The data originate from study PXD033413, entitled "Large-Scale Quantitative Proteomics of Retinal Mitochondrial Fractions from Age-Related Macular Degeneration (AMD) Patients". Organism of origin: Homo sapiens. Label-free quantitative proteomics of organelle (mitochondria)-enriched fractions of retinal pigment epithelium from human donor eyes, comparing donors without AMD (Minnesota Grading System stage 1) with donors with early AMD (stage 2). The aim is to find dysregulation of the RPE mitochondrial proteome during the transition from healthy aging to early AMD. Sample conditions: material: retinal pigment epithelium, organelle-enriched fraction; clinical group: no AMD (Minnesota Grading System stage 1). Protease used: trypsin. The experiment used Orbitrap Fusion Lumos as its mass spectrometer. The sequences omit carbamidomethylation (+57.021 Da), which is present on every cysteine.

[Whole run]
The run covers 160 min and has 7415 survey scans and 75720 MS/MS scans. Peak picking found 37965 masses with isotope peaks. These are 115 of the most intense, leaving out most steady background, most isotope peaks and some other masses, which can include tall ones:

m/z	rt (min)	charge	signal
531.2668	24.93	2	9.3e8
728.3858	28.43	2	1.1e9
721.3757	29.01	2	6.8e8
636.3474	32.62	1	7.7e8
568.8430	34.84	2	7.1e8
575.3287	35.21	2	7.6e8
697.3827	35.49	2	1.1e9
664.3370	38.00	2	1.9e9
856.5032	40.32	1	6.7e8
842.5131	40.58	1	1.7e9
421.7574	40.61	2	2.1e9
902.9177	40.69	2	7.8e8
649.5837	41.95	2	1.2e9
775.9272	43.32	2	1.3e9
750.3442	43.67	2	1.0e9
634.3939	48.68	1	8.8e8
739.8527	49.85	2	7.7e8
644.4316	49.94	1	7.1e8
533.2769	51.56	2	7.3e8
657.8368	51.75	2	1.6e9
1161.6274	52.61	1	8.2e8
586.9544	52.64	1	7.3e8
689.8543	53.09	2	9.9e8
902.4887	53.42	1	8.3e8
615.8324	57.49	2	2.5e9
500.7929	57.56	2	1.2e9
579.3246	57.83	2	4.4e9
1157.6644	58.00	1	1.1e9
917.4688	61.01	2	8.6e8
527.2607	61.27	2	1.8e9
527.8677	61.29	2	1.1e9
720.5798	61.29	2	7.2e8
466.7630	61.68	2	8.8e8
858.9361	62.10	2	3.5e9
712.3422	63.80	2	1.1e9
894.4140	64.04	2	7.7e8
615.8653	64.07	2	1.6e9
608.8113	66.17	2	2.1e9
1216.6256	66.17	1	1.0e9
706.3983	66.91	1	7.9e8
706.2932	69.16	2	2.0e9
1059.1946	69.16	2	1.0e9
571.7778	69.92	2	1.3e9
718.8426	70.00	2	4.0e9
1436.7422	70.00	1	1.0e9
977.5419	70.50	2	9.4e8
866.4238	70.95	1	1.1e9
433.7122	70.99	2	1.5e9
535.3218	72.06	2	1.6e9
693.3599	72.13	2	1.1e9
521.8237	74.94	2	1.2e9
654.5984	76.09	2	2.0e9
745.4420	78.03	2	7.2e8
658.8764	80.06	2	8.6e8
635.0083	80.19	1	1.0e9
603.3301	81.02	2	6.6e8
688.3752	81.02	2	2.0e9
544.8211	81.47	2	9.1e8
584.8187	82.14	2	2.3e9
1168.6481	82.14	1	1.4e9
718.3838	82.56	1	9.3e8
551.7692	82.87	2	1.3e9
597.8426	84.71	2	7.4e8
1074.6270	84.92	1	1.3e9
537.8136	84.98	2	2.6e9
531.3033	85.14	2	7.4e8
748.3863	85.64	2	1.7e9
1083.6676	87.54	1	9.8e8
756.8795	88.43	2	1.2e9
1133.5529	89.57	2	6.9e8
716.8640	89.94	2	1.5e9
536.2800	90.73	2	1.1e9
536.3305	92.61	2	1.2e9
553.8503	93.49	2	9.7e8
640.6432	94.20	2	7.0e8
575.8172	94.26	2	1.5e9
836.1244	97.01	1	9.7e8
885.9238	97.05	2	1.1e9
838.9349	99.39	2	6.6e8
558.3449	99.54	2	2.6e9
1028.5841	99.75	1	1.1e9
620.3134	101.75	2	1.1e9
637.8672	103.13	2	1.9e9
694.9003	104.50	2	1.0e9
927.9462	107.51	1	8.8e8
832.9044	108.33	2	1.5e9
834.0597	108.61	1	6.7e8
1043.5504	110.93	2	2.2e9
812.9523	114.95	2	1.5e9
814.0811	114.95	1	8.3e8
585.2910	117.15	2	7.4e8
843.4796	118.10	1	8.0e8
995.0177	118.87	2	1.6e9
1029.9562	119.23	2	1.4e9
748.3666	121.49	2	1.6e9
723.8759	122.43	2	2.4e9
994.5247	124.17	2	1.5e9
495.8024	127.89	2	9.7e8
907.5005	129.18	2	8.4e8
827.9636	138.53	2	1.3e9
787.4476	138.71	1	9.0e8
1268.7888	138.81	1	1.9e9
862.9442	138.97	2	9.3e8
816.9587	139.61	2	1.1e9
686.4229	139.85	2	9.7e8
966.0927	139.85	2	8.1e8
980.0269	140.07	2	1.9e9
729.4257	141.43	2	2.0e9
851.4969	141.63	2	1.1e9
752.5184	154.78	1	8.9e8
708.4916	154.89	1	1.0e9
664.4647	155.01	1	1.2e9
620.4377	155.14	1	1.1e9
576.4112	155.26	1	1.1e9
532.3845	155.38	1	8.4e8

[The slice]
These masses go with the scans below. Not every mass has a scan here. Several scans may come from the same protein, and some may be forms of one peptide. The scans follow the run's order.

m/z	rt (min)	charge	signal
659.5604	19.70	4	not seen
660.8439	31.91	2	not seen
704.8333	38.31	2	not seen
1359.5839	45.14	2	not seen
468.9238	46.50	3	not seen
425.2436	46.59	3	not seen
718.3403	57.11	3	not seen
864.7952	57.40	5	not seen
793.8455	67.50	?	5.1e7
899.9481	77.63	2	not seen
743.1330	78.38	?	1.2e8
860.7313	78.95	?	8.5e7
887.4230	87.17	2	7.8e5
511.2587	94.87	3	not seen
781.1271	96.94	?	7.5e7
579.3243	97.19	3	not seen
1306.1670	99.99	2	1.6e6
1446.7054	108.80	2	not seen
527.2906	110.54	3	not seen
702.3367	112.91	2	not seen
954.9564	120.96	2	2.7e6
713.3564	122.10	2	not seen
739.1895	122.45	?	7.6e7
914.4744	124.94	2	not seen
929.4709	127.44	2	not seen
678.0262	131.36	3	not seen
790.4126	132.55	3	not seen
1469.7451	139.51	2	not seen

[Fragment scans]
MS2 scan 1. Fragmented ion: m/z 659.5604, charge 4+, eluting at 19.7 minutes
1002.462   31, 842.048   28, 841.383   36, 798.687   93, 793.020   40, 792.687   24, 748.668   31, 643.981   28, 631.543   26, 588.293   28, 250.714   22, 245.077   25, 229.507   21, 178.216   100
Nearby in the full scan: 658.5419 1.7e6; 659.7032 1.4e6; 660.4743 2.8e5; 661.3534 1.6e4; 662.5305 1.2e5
Annotation: no ion series assigned
Peptide: not identified

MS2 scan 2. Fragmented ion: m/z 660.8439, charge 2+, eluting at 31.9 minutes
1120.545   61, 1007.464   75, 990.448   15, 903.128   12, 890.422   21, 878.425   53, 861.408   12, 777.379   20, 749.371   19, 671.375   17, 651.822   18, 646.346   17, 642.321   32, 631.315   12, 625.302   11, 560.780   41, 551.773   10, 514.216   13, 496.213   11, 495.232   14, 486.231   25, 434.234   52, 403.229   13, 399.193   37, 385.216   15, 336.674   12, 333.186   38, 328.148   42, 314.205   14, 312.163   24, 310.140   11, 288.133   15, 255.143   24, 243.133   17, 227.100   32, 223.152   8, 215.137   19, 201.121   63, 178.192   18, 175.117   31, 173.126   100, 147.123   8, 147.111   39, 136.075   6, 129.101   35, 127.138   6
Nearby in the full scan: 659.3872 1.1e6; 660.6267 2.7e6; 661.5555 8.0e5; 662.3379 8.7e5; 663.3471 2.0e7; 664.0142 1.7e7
Annotation:
- 173.126: a2
- 1007.464: y8
- 201.121: b2
- 1120.545: y9
- 878.425: y7
- 560.780: y9^2
- 147.111: y1
- 129.101: y1-18
- 777.379: y6
- 215.137: int(IE-28)
- 651.822: p-18^2
- 243.133: int(IE)
- 646.346: y5
- 385.216: y3-18
- 990.448: y8-17
- 314.205: b3
- 495.232: y8-18^2
- 403.229: y3
- 861.408: y7-17
- 551.773: y9-18^2
Peptide: SIIETMKDQQK
Posterior probability: 0.99
Protein: SH3 domain-containing kinase-binding protein 1 (SH3KBP1, Q96B97)

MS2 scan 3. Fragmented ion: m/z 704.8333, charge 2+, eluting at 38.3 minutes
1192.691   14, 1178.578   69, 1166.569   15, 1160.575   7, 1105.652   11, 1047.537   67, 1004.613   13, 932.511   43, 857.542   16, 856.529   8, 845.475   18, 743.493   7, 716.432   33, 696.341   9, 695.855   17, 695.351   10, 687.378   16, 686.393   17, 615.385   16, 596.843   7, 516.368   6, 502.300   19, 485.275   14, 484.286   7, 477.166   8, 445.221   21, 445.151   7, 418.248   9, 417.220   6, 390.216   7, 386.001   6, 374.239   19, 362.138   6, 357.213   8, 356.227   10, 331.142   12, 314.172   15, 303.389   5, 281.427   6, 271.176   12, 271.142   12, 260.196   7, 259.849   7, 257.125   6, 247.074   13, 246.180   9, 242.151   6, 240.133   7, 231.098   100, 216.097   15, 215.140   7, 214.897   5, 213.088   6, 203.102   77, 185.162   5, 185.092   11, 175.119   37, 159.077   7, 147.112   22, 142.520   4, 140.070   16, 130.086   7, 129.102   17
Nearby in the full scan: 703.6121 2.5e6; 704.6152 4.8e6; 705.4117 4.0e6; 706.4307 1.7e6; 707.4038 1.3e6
Annotation:
- 231.098: b2
- 203.102: a2
- 1178.578: y10
- 1047.537: y9
- 932.511: y8
- 716.432: y6
- 147.112: y1
- 374.239: y3
- 502.300: y4
- 845.475: y7
- 129.102: y1-18
- 615.385: y5
- 485.275: y4-17
- 247.074: int(MD)
- 356.227: y3-18
- 246.180: y2
- 357.213: y3-17
- 477.166: b4
- 215.140: int(TL)
- 484.286: y4-18
- 1160.575: y10-18
- 130.086: y1-17
- 242.151: int(LQ)
- 362.138: b3
- 257.125: int(QQ)
- 213.088: b2-18
Peptide: TEMDSETLQQVK
Posterior probability: 0.99
Protein: Anion exchange transporter (SLC26A7, Q8TE54)

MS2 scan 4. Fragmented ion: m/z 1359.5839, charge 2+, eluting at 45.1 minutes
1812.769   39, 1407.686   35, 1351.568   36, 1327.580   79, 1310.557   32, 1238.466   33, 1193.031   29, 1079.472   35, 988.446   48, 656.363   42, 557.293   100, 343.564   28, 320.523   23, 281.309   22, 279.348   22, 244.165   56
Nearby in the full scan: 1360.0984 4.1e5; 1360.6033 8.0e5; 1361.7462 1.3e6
Annotation:
- 557.293: y5
- 1327.580: p-64^2
- 244.165: y2
- 988.446: y9
- 656.363: y6
- 1079.472: b9
Peptide: YKDSAQRDDM(+15.99)IFEDCGDVPSEPK
Posterior probability: 0.60
Other candidates: none of these [0.40]
Protein: Sodium/potassium-transporting ATPase subunit beta-1 (ATP1B1, P05026), if the peptide is right

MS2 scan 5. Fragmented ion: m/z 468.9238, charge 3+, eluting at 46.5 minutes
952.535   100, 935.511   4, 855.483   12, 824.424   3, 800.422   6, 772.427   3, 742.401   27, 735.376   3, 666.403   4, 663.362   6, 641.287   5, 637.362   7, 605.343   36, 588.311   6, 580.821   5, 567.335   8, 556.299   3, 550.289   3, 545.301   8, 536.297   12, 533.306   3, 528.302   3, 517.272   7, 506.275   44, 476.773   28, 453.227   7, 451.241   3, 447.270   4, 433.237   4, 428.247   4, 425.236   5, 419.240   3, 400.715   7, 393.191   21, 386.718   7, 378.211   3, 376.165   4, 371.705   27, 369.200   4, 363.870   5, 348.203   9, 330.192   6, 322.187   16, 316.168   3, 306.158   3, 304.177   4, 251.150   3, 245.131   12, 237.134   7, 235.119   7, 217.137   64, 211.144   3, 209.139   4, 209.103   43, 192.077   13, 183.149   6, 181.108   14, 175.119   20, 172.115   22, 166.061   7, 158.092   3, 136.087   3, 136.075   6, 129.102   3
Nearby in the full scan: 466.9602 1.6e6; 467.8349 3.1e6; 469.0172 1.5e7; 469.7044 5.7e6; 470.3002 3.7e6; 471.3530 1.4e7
Annotation:
- 952.535: y8
- 217.137: a2
- 506.275: y4
- 209.103: int(AH)
- 605.343: y5
- 476.773: y8^2
- 371.705: y6^2
- 742.401: y6
- 393.191: y3
- 175.119: y1
- 322.187: int(LAH)
- 181.108: int(AH-28)
- 855.483: y7
- 245.131: b2
- 536.297: y9-18^2
- 348.203: int(HPL)
- 545.301: y9^2
- 637.362: y11^2
- 235.119: int(HP)
- 237.134: int(HV)
- 453.227: b4
- 400.715: b7^2
- 663.362: b6
- 183.149: int(PL-28)
- 800.422: b7
- 588.311: y5-17
- 580.821: y10^2
- 363.870: y9^3
- 428.247: y7^2
- 447.270: int(PLHV)
- 209.139: int(HV-28)
- 935.511: y8-17
- 376.165: y3-17
- 772.427: a7
- 251.150: int(LH)
- 306.158: y2
- 211.144: int(PL)
- 158.092: y1-17
- 419.240: y7-18^2
- 316.168: b3
Peptide: MLAHPLHVISMR
Posterior probability: 0.99
Protein: Mitochondrial carrier homolog 1 (MTCH1, Q9NZJ7)

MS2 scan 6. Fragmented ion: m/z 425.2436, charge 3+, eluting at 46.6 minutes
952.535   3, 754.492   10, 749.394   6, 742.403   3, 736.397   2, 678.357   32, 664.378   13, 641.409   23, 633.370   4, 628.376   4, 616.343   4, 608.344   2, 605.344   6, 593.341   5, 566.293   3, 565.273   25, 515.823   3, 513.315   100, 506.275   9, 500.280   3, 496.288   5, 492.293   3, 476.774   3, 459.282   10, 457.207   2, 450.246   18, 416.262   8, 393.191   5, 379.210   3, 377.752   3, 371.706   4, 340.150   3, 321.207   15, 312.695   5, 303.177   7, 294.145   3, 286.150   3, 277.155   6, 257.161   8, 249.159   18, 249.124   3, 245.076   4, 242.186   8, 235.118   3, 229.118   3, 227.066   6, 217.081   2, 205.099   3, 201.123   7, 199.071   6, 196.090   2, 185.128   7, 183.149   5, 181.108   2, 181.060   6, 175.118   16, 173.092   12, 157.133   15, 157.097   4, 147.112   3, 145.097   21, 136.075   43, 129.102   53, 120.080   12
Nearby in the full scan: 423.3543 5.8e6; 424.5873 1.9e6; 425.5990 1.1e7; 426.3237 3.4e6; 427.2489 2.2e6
Against scan 5, the neutral mass is about 131.04 Da lighter. Shared peaks include that scan's y1, y3, y4, y5, y6, y6^2, y8 and y8^2. Moved by the same mass: that scan's b3 to 185.128 (b2 here).
Annotation:
- 175.118: y1
- 157.133: a2
- 506.275: y4
- 303.177: y5^2
- 185.128: b2
- 605.344: y5
- 393.191: y3
- 371.706: y6^2
- 476.774: y8^2
- 742.403: y6
- 952.535: y8
Peptide: LAHPLHVISMR
Posterior probability: 0.90
Protein: Mitochondrial carrier homolog 1 (MTCH1, Q9NZJ7)

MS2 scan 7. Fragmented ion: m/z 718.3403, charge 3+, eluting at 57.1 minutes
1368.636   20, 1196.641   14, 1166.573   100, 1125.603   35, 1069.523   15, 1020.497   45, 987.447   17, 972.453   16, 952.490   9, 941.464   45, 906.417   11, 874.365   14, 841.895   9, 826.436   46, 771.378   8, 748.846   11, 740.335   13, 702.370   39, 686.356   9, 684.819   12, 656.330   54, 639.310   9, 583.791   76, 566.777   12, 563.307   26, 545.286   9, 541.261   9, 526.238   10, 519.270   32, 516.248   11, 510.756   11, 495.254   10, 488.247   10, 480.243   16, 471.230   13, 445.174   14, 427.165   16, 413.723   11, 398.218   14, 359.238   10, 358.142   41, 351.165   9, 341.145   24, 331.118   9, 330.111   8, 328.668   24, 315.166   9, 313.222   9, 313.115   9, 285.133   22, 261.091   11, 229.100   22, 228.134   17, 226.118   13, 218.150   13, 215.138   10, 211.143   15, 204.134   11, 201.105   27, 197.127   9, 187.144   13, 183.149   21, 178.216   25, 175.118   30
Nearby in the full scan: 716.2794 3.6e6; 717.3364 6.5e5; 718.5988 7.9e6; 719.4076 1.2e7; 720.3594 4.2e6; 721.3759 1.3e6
Annotation:
- 1166.573: y10
- 583.791: y10^2
- 656.330: y5
- 826.436: y7
- 941.464: y8
- 358.142: int(PME)
- 519.270: y4
- 175.118: y1
- 201.105: int(PM-28)
- 341.145: int(DPQ)
- 328.668: y5^2
- 229.100: int(PM)
- 183.149: a2
- 1368.636: y12
- 987.447: b9
- 228.134: int(VQ)
- 211.143: b2
- 1069.523: y9
- 445.174: int(PMES)
- 471.230: b4
- 226.118: int(PQ)
- 740.335: y13-17^2
- 684.819: y12^2
- 906.417: y16^2
- 413.723: y7^2
- 261.091: int(ME)
- 748.846: y13^2
- 359.238: y3
- 841.895: y15^2
- 639.310: b6-18
- 315.166: int(SVQ)
Peptide: IPMESVQSDPQN(+0.98)GIHCIAR
Posterior probability: 0.99
Protein: Electrogenic sodium bicarbonate cotransporter 4 (SLC4A5, Q9BY07)

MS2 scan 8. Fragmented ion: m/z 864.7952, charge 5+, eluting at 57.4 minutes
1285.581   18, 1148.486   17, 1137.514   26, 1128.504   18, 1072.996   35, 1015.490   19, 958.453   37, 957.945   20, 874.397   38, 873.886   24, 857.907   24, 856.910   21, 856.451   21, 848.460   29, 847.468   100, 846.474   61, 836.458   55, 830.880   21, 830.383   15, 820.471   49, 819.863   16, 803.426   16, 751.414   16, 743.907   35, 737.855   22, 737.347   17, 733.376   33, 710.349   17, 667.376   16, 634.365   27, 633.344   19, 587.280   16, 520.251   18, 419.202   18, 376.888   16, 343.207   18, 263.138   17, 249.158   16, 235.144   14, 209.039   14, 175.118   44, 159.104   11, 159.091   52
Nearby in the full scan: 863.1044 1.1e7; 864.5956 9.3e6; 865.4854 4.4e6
Annotation:
- 159.091: immonium W
- 958.453: y9-18
- 733.376: y7
- 857.907: y16^2
- 873.886: b16^2
- 737.855: b13^2+i
- 830.880: b15^2+i
- 957.945: y18^2
- 1285.581: y12
- 1128.504: y21-17^2
- 1148.486: y11
- 737.347: b13^2
- 249.158: a2
- 830.383: b15^2
Peptide: YLPHHSAHSSQLDADSWIENDSLSVDKHGDDQPDSSSLK selected as M+2
Posterior probability: 0.40
Other candidates: YLPHHSAHSSQLDADSWIEN(+0.98)DSLSVDKHGDDQPDSSSLK selected as M+1 [0.15]; none of these [0.45]
Protein: Trafficking protein particle complex subunit 10 (TRAPPC10, P48553), if the peptide is right

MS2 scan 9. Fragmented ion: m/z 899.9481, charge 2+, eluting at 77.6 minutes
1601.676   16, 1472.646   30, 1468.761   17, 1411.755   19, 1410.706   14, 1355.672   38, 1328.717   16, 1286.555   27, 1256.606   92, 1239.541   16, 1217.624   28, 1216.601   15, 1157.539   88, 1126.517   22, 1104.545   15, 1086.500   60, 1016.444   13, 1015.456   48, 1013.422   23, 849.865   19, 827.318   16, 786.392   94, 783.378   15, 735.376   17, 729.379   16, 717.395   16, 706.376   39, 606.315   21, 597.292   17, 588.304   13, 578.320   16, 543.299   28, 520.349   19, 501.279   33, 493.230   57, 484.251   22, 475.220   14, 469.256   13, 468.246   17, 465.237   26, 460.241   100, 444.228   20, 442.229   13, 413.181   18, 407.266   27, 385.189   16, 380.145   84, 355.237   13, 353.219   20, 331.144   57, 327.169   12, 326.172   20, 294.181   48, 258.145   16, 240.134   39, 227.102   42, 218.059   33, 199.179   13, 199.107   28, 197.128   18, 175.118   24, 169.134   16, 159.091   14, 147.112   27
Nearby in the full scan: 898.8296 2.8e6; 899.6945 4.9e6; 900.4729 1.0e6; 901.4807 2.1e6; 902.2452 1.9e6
Annotation:
- 786.392: y7
- 1256.606: y12
- 1157.539: y11
- 1086.500: y10
- 331.144: b3
- 1015.456: y9
- 1355.672: y13
- 501.279: y4
- 218.059: b2
- 543.299: b5
- 175.118: y1
- 484.251: y4-17
- 444.228: b4
- 1468.761: y14
- 729.379: y6
- 327.169: int(PQT)
Peptide: GCILVVAANDGPMPQTR
Posterior probability: 0.99
Protein: Elongation factor Tu, mitochondrial (TUFM, P49411)

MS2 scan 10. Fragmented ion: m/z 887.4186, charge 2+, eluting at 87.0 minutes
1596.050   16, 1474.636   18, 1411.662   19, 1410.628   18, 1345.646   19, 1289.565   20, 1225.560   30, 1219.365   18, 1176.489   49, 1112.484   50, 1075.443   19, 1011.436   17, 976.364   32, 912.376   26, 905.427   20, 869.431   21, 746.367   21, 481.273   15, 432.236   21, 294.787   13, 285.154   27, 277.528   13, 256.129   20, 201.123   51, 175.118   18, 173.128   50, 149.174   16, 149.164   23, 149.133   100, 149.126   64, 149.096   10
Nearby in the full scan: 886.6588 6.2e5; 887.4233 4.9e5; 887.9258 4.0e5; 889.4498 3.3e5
Annotation:
- 201.123: b2
- 173.128: a2
- 1112.484: y10-64
- 1176.489: y10
- 976.364: y8
- 1225.560: y11-64
- 285.154: int(VGQ)
- 1289.565: y11
- 1411.662: b13
- 1075.443: y9
- 175.118: y1
- 1474.636: y13
- 1011.436: y9-64
Peptide: TVVGQITVDMM(+15.99)YGGMR
Posterior probability: 0.45
Other candidates: TVVGQITVDM(+15.99)MYGGMR [0.45]; TVVGQITVDMMYGGM(+15.99)R [0.10]
Protein: Citrate synthase, mitochondrial (CS, O75390)

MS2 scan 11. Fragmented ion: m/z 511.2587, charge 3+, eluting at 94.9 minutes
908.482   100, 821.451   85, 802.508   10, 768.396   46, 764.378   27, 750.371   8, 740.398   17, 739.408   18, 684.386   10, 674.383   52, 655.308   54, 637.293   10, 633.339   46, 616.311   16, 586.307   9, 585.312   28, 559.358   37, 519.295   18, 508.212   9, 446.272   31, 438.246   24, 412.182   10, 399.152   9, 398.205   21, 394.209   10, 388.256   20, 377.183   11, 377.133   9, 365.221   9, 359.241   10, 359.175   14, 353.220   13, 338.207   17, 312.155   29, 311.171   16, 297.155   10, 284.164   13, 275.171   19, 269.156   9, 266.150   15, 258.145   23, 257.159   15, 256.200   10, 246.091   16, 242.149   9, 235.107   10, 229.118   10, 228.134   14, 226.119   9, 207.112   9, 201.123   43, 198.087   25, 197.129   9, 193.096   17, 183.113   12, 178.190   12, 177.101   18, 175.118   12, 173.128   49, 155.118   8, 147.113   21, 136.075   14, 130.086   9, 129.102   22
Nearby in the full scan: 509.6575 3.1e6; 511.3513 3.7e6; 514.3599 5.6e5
Annotation:
- 655.308: b5
- 768.396: b6
- 633.339: y5
- 764.378: y6
- 258.145: y2-17
- 129.102: y1-18
- 147.113: y1
- 388.256: y3
- 275.171: y2
- 519.295: y4
- 740.398: a6
- 616.311: y5-17
- 257.159: y2-18
- 136.075: immonium Y
- 359.175: int(LMN)
- 637.293: b5-18
- 377.133: int(MNM)
- 130.086: y1-17
Peptide: KFYTDLMNMIQK
Posterior probability: 0.99
Protein: Anion exchange transporter (SLC26A7, Q8TE54)

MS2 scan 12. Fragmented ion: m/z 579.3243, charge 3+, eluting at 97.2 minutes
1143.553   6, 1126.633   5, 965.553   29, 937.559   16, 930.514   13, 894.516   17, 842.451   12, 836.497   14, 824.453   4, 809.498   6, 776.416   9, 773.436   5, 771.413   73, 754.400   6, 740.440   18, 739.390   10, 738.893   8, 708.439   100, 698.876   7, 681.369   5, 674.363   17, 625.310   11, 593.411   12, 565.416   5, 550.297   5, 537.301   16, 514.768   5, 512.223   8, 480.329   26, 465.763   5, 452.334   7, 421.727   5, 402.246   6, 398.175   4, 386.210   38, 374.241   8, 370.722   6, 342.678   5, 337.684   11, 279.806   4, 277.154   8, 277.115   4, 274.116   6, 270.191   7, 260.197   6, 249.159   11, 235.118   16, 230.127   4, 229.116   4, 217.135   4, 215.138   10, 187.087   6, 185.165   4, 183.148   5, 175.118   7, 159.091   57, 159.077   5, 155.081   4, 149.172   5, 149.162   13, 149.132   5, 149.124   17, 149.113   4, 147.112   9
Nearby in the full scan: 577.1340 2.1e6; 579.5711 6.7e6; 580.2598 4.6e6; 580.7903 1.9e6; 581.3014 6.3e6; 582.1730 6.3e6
Annotation:
- 708.439: b6
- 771.413: y6
- 159.091: immonium W
- 386.210: y6^2
- 965.553: b8
- 480.329: b4
- 674.363: y5
- 894.516: b7
- 235.118: int(PH)
- 537.301: y4
- 937.559: a8
- 593.411: b5
- 842.451: y7
- 337.684: y5^2
- 625.310: int(PHYNL)
- 739.390: b12^2+i
- 147.112: y1
- 738.893: b12^2
- 512.223: int(PHYN)
- 374.241: y3
- 270.191: b2
- 452.334: a4
- 175.118: b3-18^2
- 260.197: y2
- 1143.553: y9
- 421.727: y7^2
- 565.416: a5
- 514.768: y8^2
- 229.116: int(LD)
Peptide: RLPILDWAPHYNLK
Posterior probability: 0.99
Protein: Anion exchange transporter (SLC26A7, Q8TE54)

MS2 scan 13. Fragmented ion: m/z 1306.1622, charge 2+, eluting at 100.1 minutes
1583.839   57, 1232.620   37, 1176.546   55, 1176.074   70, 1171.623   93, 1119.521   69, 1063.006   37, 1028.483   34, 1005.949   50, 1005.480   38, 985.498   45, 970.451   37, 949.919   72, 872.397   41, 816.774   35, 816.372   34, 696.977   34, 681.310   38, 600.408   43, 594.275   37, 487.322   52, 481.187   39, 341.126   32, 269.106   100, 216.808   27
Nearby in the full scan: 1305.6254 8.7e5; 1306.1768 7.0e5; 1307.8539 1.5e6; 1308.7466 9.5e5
Annotation:
- 269.106: b2
- 1171.623: y20^2
- 1176.074: b20^2
- 1119.521: b19^2
- 487.322: y4
- 1005.949: b17^2
- 600.408: y5
- 481.187: b4
- 681.310: b6
- 594.275: b5
- 1232.620: b21^2
- 1028.483: b9
Peptide: MHPDLSPHLHTEECNVLINLLK selected as M+1
Posterior probability: 0.90
Protein: COX assembly mitochondrial protein 2 homolog (CMC2, Q9NRP2)

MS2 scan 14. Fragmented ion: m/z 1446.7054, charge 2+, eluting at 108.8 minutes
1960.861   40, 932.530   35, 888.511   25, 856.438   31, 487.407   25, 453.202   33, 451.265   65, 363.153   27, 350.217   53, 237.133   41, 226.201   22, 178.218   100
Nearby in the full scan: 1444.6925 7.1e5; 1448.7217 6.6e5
Annotation:
- 451.265: b4
- 350.217: b3
- 237.133: b2
- 1960.861: y17
Peptide: VHLTPVEGVPDSDYINASFINGYQEK
Posterior probability: 0.60
Other candidates: none of these [0.40]
Protein: Receptor-type tyrosine-protein phosphatase alpha (PTPRA, P18433), if the peptide is right

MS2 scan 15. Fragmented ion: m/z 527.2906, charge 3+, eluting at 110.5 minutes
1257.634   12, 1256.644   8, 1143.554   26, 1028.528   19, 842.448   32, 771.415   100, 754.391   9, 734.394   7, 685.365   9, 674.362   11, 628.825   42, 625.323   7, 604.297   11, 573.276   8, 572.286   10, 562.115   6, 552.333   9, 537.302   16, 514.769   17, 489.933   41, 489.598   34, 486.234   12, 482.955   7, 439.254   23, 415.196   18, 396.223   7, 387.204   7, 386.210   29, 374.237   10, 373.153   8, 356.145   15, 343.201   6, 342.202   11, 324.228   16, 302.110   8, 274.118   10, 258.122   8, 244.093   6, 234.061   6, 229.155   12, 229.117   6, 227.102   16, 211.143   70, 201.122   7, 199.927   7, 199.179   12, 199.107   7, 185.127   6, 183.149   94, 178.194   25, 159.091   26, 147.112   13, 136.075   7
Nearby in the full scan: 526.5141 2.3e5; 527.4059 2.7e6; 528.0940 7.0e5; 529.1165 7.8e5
Compared with scan 12, this peptide measures about 156.10 Da lighter. The peaks in common include scan 12's y3, y4, y5, y6, y6^2, y7, y8^2 and y9. Moved by the same mass: that scan's b4 to 324.228 (b3 here), b6 to 552.333 (b5 here).
Annotation:
- 771.415: y6
- 183.149: a2
- 211.143: b2
- 628.825: y10^2
- 489.933: y12^3+i
- 489.598: y12^3
- 842.448: y7
- 386.210: y6^2
- 1143.554: y9
- 159.091: immonium W
- 439.254: int(PILD)
- 1028.528: y8
- 415.196: int(LDW)
- 514.769: y8^2
- 324.228: b3
- 537.302: y4
- 147.112: y1
- 486.234: int(LDWA)
- 674.362: y5
- 342.202: int(ILD)
- 572.286: y9^2
- 374.237: y3
- 685.365: y11^2
- 754.391: y6-17
- 552.333: b5
- 373.153: int(DWA)
- 1256.644: y10
- 258.122: int(WA)
- 201.122: int(LD-28)
- 136.075: immonium Y
- 229.117: int(LD)
Peptide: LPILDWAPHYNLK
Posterior probability: 0.99
Protein: Anion exchange transporter (SLC26A7, Q8TE54)

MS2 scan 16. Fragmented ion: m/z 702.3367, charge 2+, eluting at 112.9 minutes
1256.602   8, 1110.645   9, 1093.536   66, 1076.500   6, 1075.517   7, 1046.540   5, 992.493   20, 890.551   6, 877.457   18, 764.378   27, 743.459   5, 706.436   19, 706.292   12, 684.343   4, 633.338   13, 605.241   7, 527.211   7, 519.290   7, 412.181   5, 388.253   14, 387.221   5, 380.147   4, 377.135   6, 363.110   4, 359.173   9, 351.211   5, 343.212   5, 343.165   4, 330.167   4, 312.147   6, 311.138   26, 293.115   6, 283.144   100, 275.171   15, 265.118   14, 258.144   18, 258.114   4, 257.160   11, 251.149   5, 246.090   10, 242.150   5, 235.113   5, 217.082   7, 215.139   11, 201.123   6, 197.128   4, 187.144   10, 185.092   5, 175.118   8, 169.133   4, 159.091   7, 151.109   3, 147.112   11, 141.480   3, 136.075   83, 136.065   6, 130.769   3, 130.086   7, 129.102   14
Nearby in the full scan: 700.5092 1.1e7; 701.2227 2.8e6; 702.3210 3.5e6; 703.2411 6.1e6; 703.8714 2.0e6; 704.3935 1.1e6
Compared with scan 11, the neutral mass is about 128.10 Da lighter. The peaks in common include scan 11's y1, y2, y3, y4, y5 and y6. Shifted by that mass: that scan's b5 to 527.211 (b4 here).
Annotation:
- 283.144: a2
- 136.075: immonium Y
- 1093.536: y9
- 764.378: y6
- 311.138: b2
- 992.493: y8
- 877.457: y7
- 258.144: y2-17
- 275.171: y2
- 388.253: y3
- 129.102: y1-18
- 265.118: int(YT)
- 633.338: y5
- 257.160: y2-18
- 147.112: y1
- 246.090: int(MN)
- 359.173: int(LMN)
- 1256.602: y10
- 217.082: int(TD)
- 1075.517: y9-18
- 130.086: y1-17
- 519.290: y4
- 527.211: b4
- 1076.500: y9-17
- 412.181: b3
- 242.150: int(IQ)
- 380.147: int(YTD)
- 330.167: int(TDL)
Peptide: FYTDLMNMIQK
Posterior probability: 0.99
Protein: Anion exchange transporter (SLC26A7, Q8TE54)

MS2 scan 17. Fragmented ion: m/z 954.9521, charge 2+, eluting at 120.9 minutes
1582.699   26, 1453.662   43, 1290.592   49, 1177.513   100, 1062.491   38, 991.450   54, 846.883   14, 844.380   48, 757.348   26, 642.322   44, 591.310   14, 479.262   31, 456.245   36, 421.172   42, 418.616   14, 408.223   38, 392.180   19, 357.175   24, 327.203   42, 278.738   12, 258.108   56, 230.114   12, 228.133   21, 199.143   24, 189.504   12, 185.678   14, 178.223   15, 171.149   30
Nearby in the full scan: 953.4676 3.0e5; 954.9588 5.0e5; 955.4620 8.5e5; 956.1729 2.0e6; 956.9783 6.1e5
Annotation:
- 1177.513: y10
- 258.108: int(QE)
- 991.450: y8
- 1290.592: y11
- 844.380: y7
- 642.322: y5
- 1453.662: y12
- 421.172: int(QEY)
- 327.203: b3
- 408.223: y3
- 1062.491: y9
- 456.245: b4
- 479.262: y4
- 171.149: a2
- 1582.699: y13
- 757.348: y6
- 199.143: b2
- 357.175: int(VQE)
- 228.133: int(VQ)
- 392.180: int(YID)
- 846.883: y14-18^2
- 230.114: int(QE-28)
Peptide: VVQEYIDAFSDYANFK
Posterior probability: 0.99
Protein: Receptor-type tyrosine-protein phosphatase alpha (PTPRA, P18433)

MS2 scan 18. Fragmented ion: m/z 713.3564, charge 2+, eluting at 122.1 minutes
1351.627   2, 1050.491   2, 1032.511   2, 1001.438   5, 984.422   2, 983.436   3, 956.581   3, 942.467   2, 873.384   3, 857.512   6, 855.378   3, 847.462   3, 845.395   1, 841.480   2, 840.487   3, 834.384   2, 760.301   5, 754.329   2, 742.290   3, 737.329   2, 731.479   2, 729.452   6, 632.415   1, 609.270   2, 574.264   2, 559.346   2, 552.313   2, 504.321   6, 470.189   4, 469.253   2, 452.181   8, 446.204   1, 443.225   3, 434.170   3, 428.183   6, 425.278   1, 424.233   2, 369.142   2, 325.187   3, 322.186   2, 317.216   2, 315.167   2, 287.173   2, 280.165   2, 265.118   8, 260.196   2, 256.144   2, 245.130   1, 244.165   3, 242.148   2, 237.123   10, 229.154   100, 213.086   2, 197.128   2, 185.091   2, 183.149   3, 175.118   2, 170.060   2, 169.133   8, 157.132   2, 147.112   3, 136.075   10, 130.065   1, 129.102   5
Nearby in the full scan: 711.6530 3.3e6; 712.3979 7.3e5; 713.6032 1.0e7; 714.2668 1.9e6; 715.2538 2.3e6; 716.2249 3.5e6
Annotation:
- 229.154: y2
- 136.075: immonium Y
- 237.123: a2
- 265.118: b2
- 169.133: int(PV-28)
- 428.183: b3
- 760.301: b7
- 1001.438: b9
- 742.290: b7-18
- 873.384: b8
- 855.378: b8-18
- 325.187: int(QPV)
- 983.436: b9-18
- 984.422: b9-17
- 315.167: int(SGGL)
- 242.148: int(LQ)
- 197.128: int(PV)
- 425.278: y4
Peptide: TYYMSGGLQPVPI
Posterior probability: 0.99
Protein: Pyruvate dehydrogenase E1 component subunit beta, mitochondrial (PDHB, P11177)

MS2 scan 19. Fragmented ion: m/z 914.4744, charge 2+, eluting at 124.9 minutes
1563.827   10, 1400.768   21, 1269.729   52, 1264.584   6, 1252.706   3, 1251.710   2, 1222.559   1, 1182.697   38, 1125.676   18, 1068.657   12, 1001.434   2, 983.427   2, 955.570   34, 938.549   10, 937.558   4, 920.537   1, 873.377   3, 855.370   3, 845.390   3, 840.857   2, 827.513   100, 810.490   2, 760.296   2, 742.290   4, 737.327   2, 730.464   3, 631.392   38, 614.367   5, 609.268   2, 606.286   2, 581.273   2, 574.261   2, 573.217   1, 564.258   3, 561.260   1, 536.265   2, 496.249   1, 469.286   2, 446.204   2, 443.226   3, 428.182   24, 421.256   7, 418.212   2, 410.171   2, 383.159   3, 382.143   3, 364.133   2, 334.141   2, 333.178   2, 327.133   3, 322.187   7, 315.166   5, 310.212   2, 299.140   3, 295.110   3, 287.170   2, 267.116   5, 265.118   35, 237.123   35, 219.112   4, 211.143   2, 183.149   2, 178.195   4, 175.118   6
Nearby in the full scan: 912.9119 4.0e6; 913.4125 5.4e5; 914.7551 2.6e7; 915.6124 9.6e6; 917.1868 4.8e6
Compared with scan 18, the neutral mass is about 402.24 Da heavier. The peaks in common include that scan's b2, b3, b7, b8 and b9. Moved by the same mass: scan 18's y2 to 631.392 (y5 here), y4 to 827.513 (y7 here).
Annotation:
- 827.513: y7
- 1269.729: y12
- 1182.697: y11
- 631.392: y5
- 265.118: b2
- 237.123: a2
- 955.570: y8
- 428.182: b3
- 1400.768: y13
- 1125.676: y10
- 1068.657: y9
- 938.549: y8-17
- 1563.827: y14
- 421.256: y3
- 322.187: y2
- 175.118: y1
- 267.116: int(YM-28)
- 315.166: int(SGGL)
- 614.367: y5-17
- 742.290: b7-18
- 295.110: int(YM)
- 382.143: int(YMS)
- 855.370: b8-18
- 327.133: int(YY)
- 873.377: b8
- 1252.706: y12-17
- 845.390: a8
- 730.464: y6
- 299.140: int(YY-28)
- 1001.434: b9
- 810.490: y7-17
- 760.296: b7
- 410.171: b3-18
- 1251.710: y12-18
- 310.212: int(VPI)
- 211.143: int(PI)
- 983.427: b9-18
- 183.149: int(PI-28)
- 364.133: int(YMS-18)
Peptide: TYYMSGGLQPVPIVFR
Posterior probability: 0.99
Protein: Pyruvate dehydrogenase E1 component subunit beta, mitochondrial (PDHB, P11177)

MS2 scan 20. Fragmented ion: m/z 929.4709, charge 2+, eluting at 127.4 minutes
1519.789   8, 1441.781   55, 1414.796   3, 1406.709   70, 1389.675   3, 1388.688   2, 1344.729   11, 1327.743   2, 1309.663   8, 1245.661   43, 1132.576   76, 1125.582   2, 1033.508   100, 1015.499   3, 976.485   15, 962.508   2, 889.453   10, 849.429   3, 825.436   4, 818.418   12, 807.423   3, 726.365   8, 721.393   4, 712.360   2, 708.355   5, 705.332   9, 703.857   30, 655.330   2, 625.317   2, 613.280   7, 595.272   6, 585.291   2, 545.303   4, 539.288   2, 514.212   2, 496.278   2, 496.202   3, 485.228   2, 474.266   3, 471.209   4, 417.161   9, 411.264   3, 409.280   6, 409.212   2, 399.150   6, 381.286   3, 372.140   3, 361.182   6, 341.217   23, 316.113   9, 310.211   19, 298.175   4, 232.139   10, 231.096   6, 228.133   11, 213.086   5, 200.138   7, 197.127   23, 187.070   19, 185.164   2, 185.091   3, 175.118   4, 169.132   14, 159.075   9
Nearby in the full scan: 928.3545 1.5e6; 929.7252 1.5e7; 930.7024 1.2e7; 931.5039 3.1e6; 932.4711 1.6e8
Annotation:
- 1033.508: y10
- 1132.576: y11
- 1441.781: y14
- 1245.661: y12
- 197.127: int(PV)
- 187.070: b2
- 310.211: int(PVI)
- 976.485: y9
- 169.132: int(PV-28)
- 818.418: y7
- 1344.729: y13
- 232.139: y2
- 889.453: y8
- 316.113: b3
- 705.332: y6
- 417.161: b4
- 159.075: a2
- 726.365: b7
- 613.280: b6
- 231.096: int(ET)
- 595.272: b6-18
- 361.182: y3
- 409.280: int(PVIV)
- 399.150: b4-18
- 213.086: int(ET-18)
- 708.355: b7-18
- 721.393: y14^2
- 175.118: y1
- 298.175: int(TPV)
- 545.303: y5
- 825.436: b8
- 474.266: y4
- 496.202: b5-18
- 807.423: b8-18
- 1015.499: y10-18
- 514.212: b5
- 585.291: a6
Peptide: GEETPVIVGSALCALEGR
Posterior probability: 0.99
Protein: Elongation factor Tu, mitochondrial (TUFM, P49411)

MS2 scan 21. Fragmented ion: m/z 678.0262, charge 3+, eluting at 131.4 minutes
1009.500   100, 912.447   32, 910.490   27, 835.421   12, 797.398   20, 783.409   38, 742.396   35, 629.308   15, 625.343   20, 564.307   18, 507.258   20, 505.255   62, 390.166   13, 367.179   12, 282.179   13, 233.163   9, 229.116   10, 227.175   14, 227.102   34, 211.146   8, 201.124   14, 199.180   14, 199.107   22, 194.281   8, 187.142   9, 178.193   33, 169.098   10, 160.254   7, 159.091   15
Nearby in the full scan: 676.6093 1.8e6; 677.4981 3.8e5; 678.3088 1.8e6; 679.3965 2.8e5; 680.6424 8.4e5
Annotation:
- 1009.500: y8
- 505.255: y8^2
- 783.409: y6
- 742.396: b7
- 227.102: int(EP)
- 912.447: y7
- 910.490: b9
- 199.107: int(EP-28)
- 507.258: y4
- 227.175: b2
- 199.180: a2
- 201.124: int(IS)
- 390.166: int(PEY)
- 282.179: int(PAI)
- 169.098: int(PA)
- 229.116: int(ID)
- 211.146: int(IP)
Peptide: ILIDTGEPAIPEYISCLK
Posterior probability: 0.90
Protein: Endoribonuclease LACTB2 (LACTB2, Q53H82)

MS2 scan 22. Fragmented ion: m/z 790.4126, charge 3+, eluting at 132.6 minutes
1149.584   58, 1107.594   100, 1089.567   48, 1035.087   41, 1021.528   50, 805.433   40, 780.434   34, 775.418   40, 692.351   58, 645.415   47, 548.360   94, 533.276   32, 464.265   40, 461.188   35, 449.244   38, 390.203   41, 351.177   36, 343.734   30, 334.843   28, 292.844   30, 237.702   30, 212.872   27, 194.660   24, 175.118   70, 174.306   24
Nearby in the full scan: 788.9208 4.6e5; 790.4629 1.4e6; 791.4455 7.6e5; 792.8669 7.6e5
Annotation:
- 1107.594: y9
- 175.118: y1
- 692.351: b6
- 1149.584: b11
- 1021.528: b9
- 1089.567: y9-18
- 805.433: b7
- 464.265: b4
- 351.177: b3
- 533.276: y4
Peptide: NHVLPMISEAGLSFNLIQTER
Posterior probability: 0.90
Protein: Sphingosine kinase 2 (SPHK2, Q9NRA0)

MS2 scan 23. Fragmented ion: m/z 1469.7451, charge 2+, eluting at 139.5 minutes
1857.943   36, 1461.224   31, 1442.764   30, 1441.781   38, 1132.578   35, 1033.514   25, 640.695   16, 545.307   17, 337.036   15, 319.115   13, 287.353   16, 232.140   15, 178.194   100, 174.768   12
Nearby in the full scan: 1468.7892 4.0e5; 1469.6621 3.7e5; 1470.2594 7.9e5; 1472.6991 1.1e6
Relative to scan 20, the neutral mass is about 1080.55 Da heavier. Shared peaks include that scan's y2, y5, y10, y11 and y14.
Annotation:
- 1441.781: y14
- 1857.943: y18
- 1132.578: y11
- 1461.224: p-17^2
- 1033.514: y10
- 545.307: y5
- 232.140: y2
Peptide: ELLTEFGYKGEETPVIVGSALCALEGR
Posterior probability: 0.60
Other candidates: none of these [0.40]
Protein: Elongation factor Tu, mitochondrial (TUFM, P49411), if the peptide is right

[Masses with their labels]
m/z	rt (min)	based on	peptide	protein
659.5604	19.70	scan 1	not assigned	-
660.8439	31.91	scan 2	SIIETMKDQQK	SH3KBP1
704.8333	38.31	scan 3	TEMDSETLQQVK	SLC26A7
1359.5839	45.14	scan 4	YKDSAQRDDM(+15.99)IFEDCGDVPSEPK (uncertain)	ATP1B1, if the peptide is right
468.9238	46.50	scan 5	MLAHPLHVISMR	MTCH1
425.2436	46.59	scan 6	LAHPLHVISMR	MTCH1
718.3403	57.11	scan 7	IPMESVQSDPQN(+0.98)GIHCIAR	SLC4A5
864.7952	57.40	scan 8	YLPHHSAHSSQLDADSWIENDSLSVDKHGDDQPDSSSLK selected as M+2 (only a guess)	TRAPPC10, if the peptide is right
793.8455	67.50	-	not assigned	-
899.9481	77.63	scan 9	GCILVVAANDGPMPQTR	TUFM
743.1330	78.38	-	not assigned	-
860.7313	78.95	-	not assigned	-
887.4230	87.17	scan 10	TVVGQITVDMM(+15.99)YGGMR (site uncertain)	CS
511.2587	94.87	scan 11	KFYTDLMNMIQK	SLC26A7
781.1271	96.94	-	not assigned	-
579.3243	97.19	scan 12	RLPILDWAPHYNLK	SLC26A7
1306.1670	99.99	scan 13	MHPDLSPHLHTEECNVLINLLK selected as M+1	CMC2
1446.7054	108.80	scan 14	VHLTPVEGVPDSDYINASFINGYQEK (uncertain)	PTPRA, if the peptide is right
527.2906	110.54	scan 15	LPILDWAPHYNLK	SLC26A7
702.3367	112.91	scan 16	FYTDLMNMIQK	SLC26A7
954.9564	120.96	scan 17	VVQEYIDAFSDYANFK	PTPRA
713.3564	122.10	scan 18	TYYMSGGLQPVPI	PDHB
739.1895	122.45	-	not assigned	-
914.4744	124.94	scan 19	TYYMSGGLQPVPIVFR	PDHB
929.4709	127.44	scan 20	GEETPVIVGSALCALEGR	TUFM
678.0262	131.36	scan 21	ILIDTGEPAIPEYISCLK	LACTB2
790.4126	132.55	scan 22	NHVLPMISEAGLSFNLIQTER	SPHK2
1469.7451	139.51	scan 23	ELLTEFGYKGEETPVIVGSALCALEGR (uncertain)	TUFM, if the peptide is right

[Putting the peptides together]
- Scans 3, 11, 12, 15 and 16: 5 peptides of Anion exchange transporter (SLC26A7, Q8TE54). These scans cover residues 31-44, 492-503 and 518-529 of its 656 residues.
- Scans 5 and 6: 2 peptides of Mitochondrial carrier homolog 1 (MTCH1, Q9NZJ7). These scans cover residues 210-221 of its 389 residues.
- Scans 9 and 20: 2 peptides of Elongation factor Tu, mitochondrial (TUFM, P49411). These scans cover residues 149-165 and 213-230 of its 455 residues. Scan 23 may belong here too.
- Scans 18 and 19: 2 peptides of Pyruvate dehydrogenase E1 component subunit beta, mitochondrial (PDHB, P11177). These scans cover residues 130-145 of its 359 residues.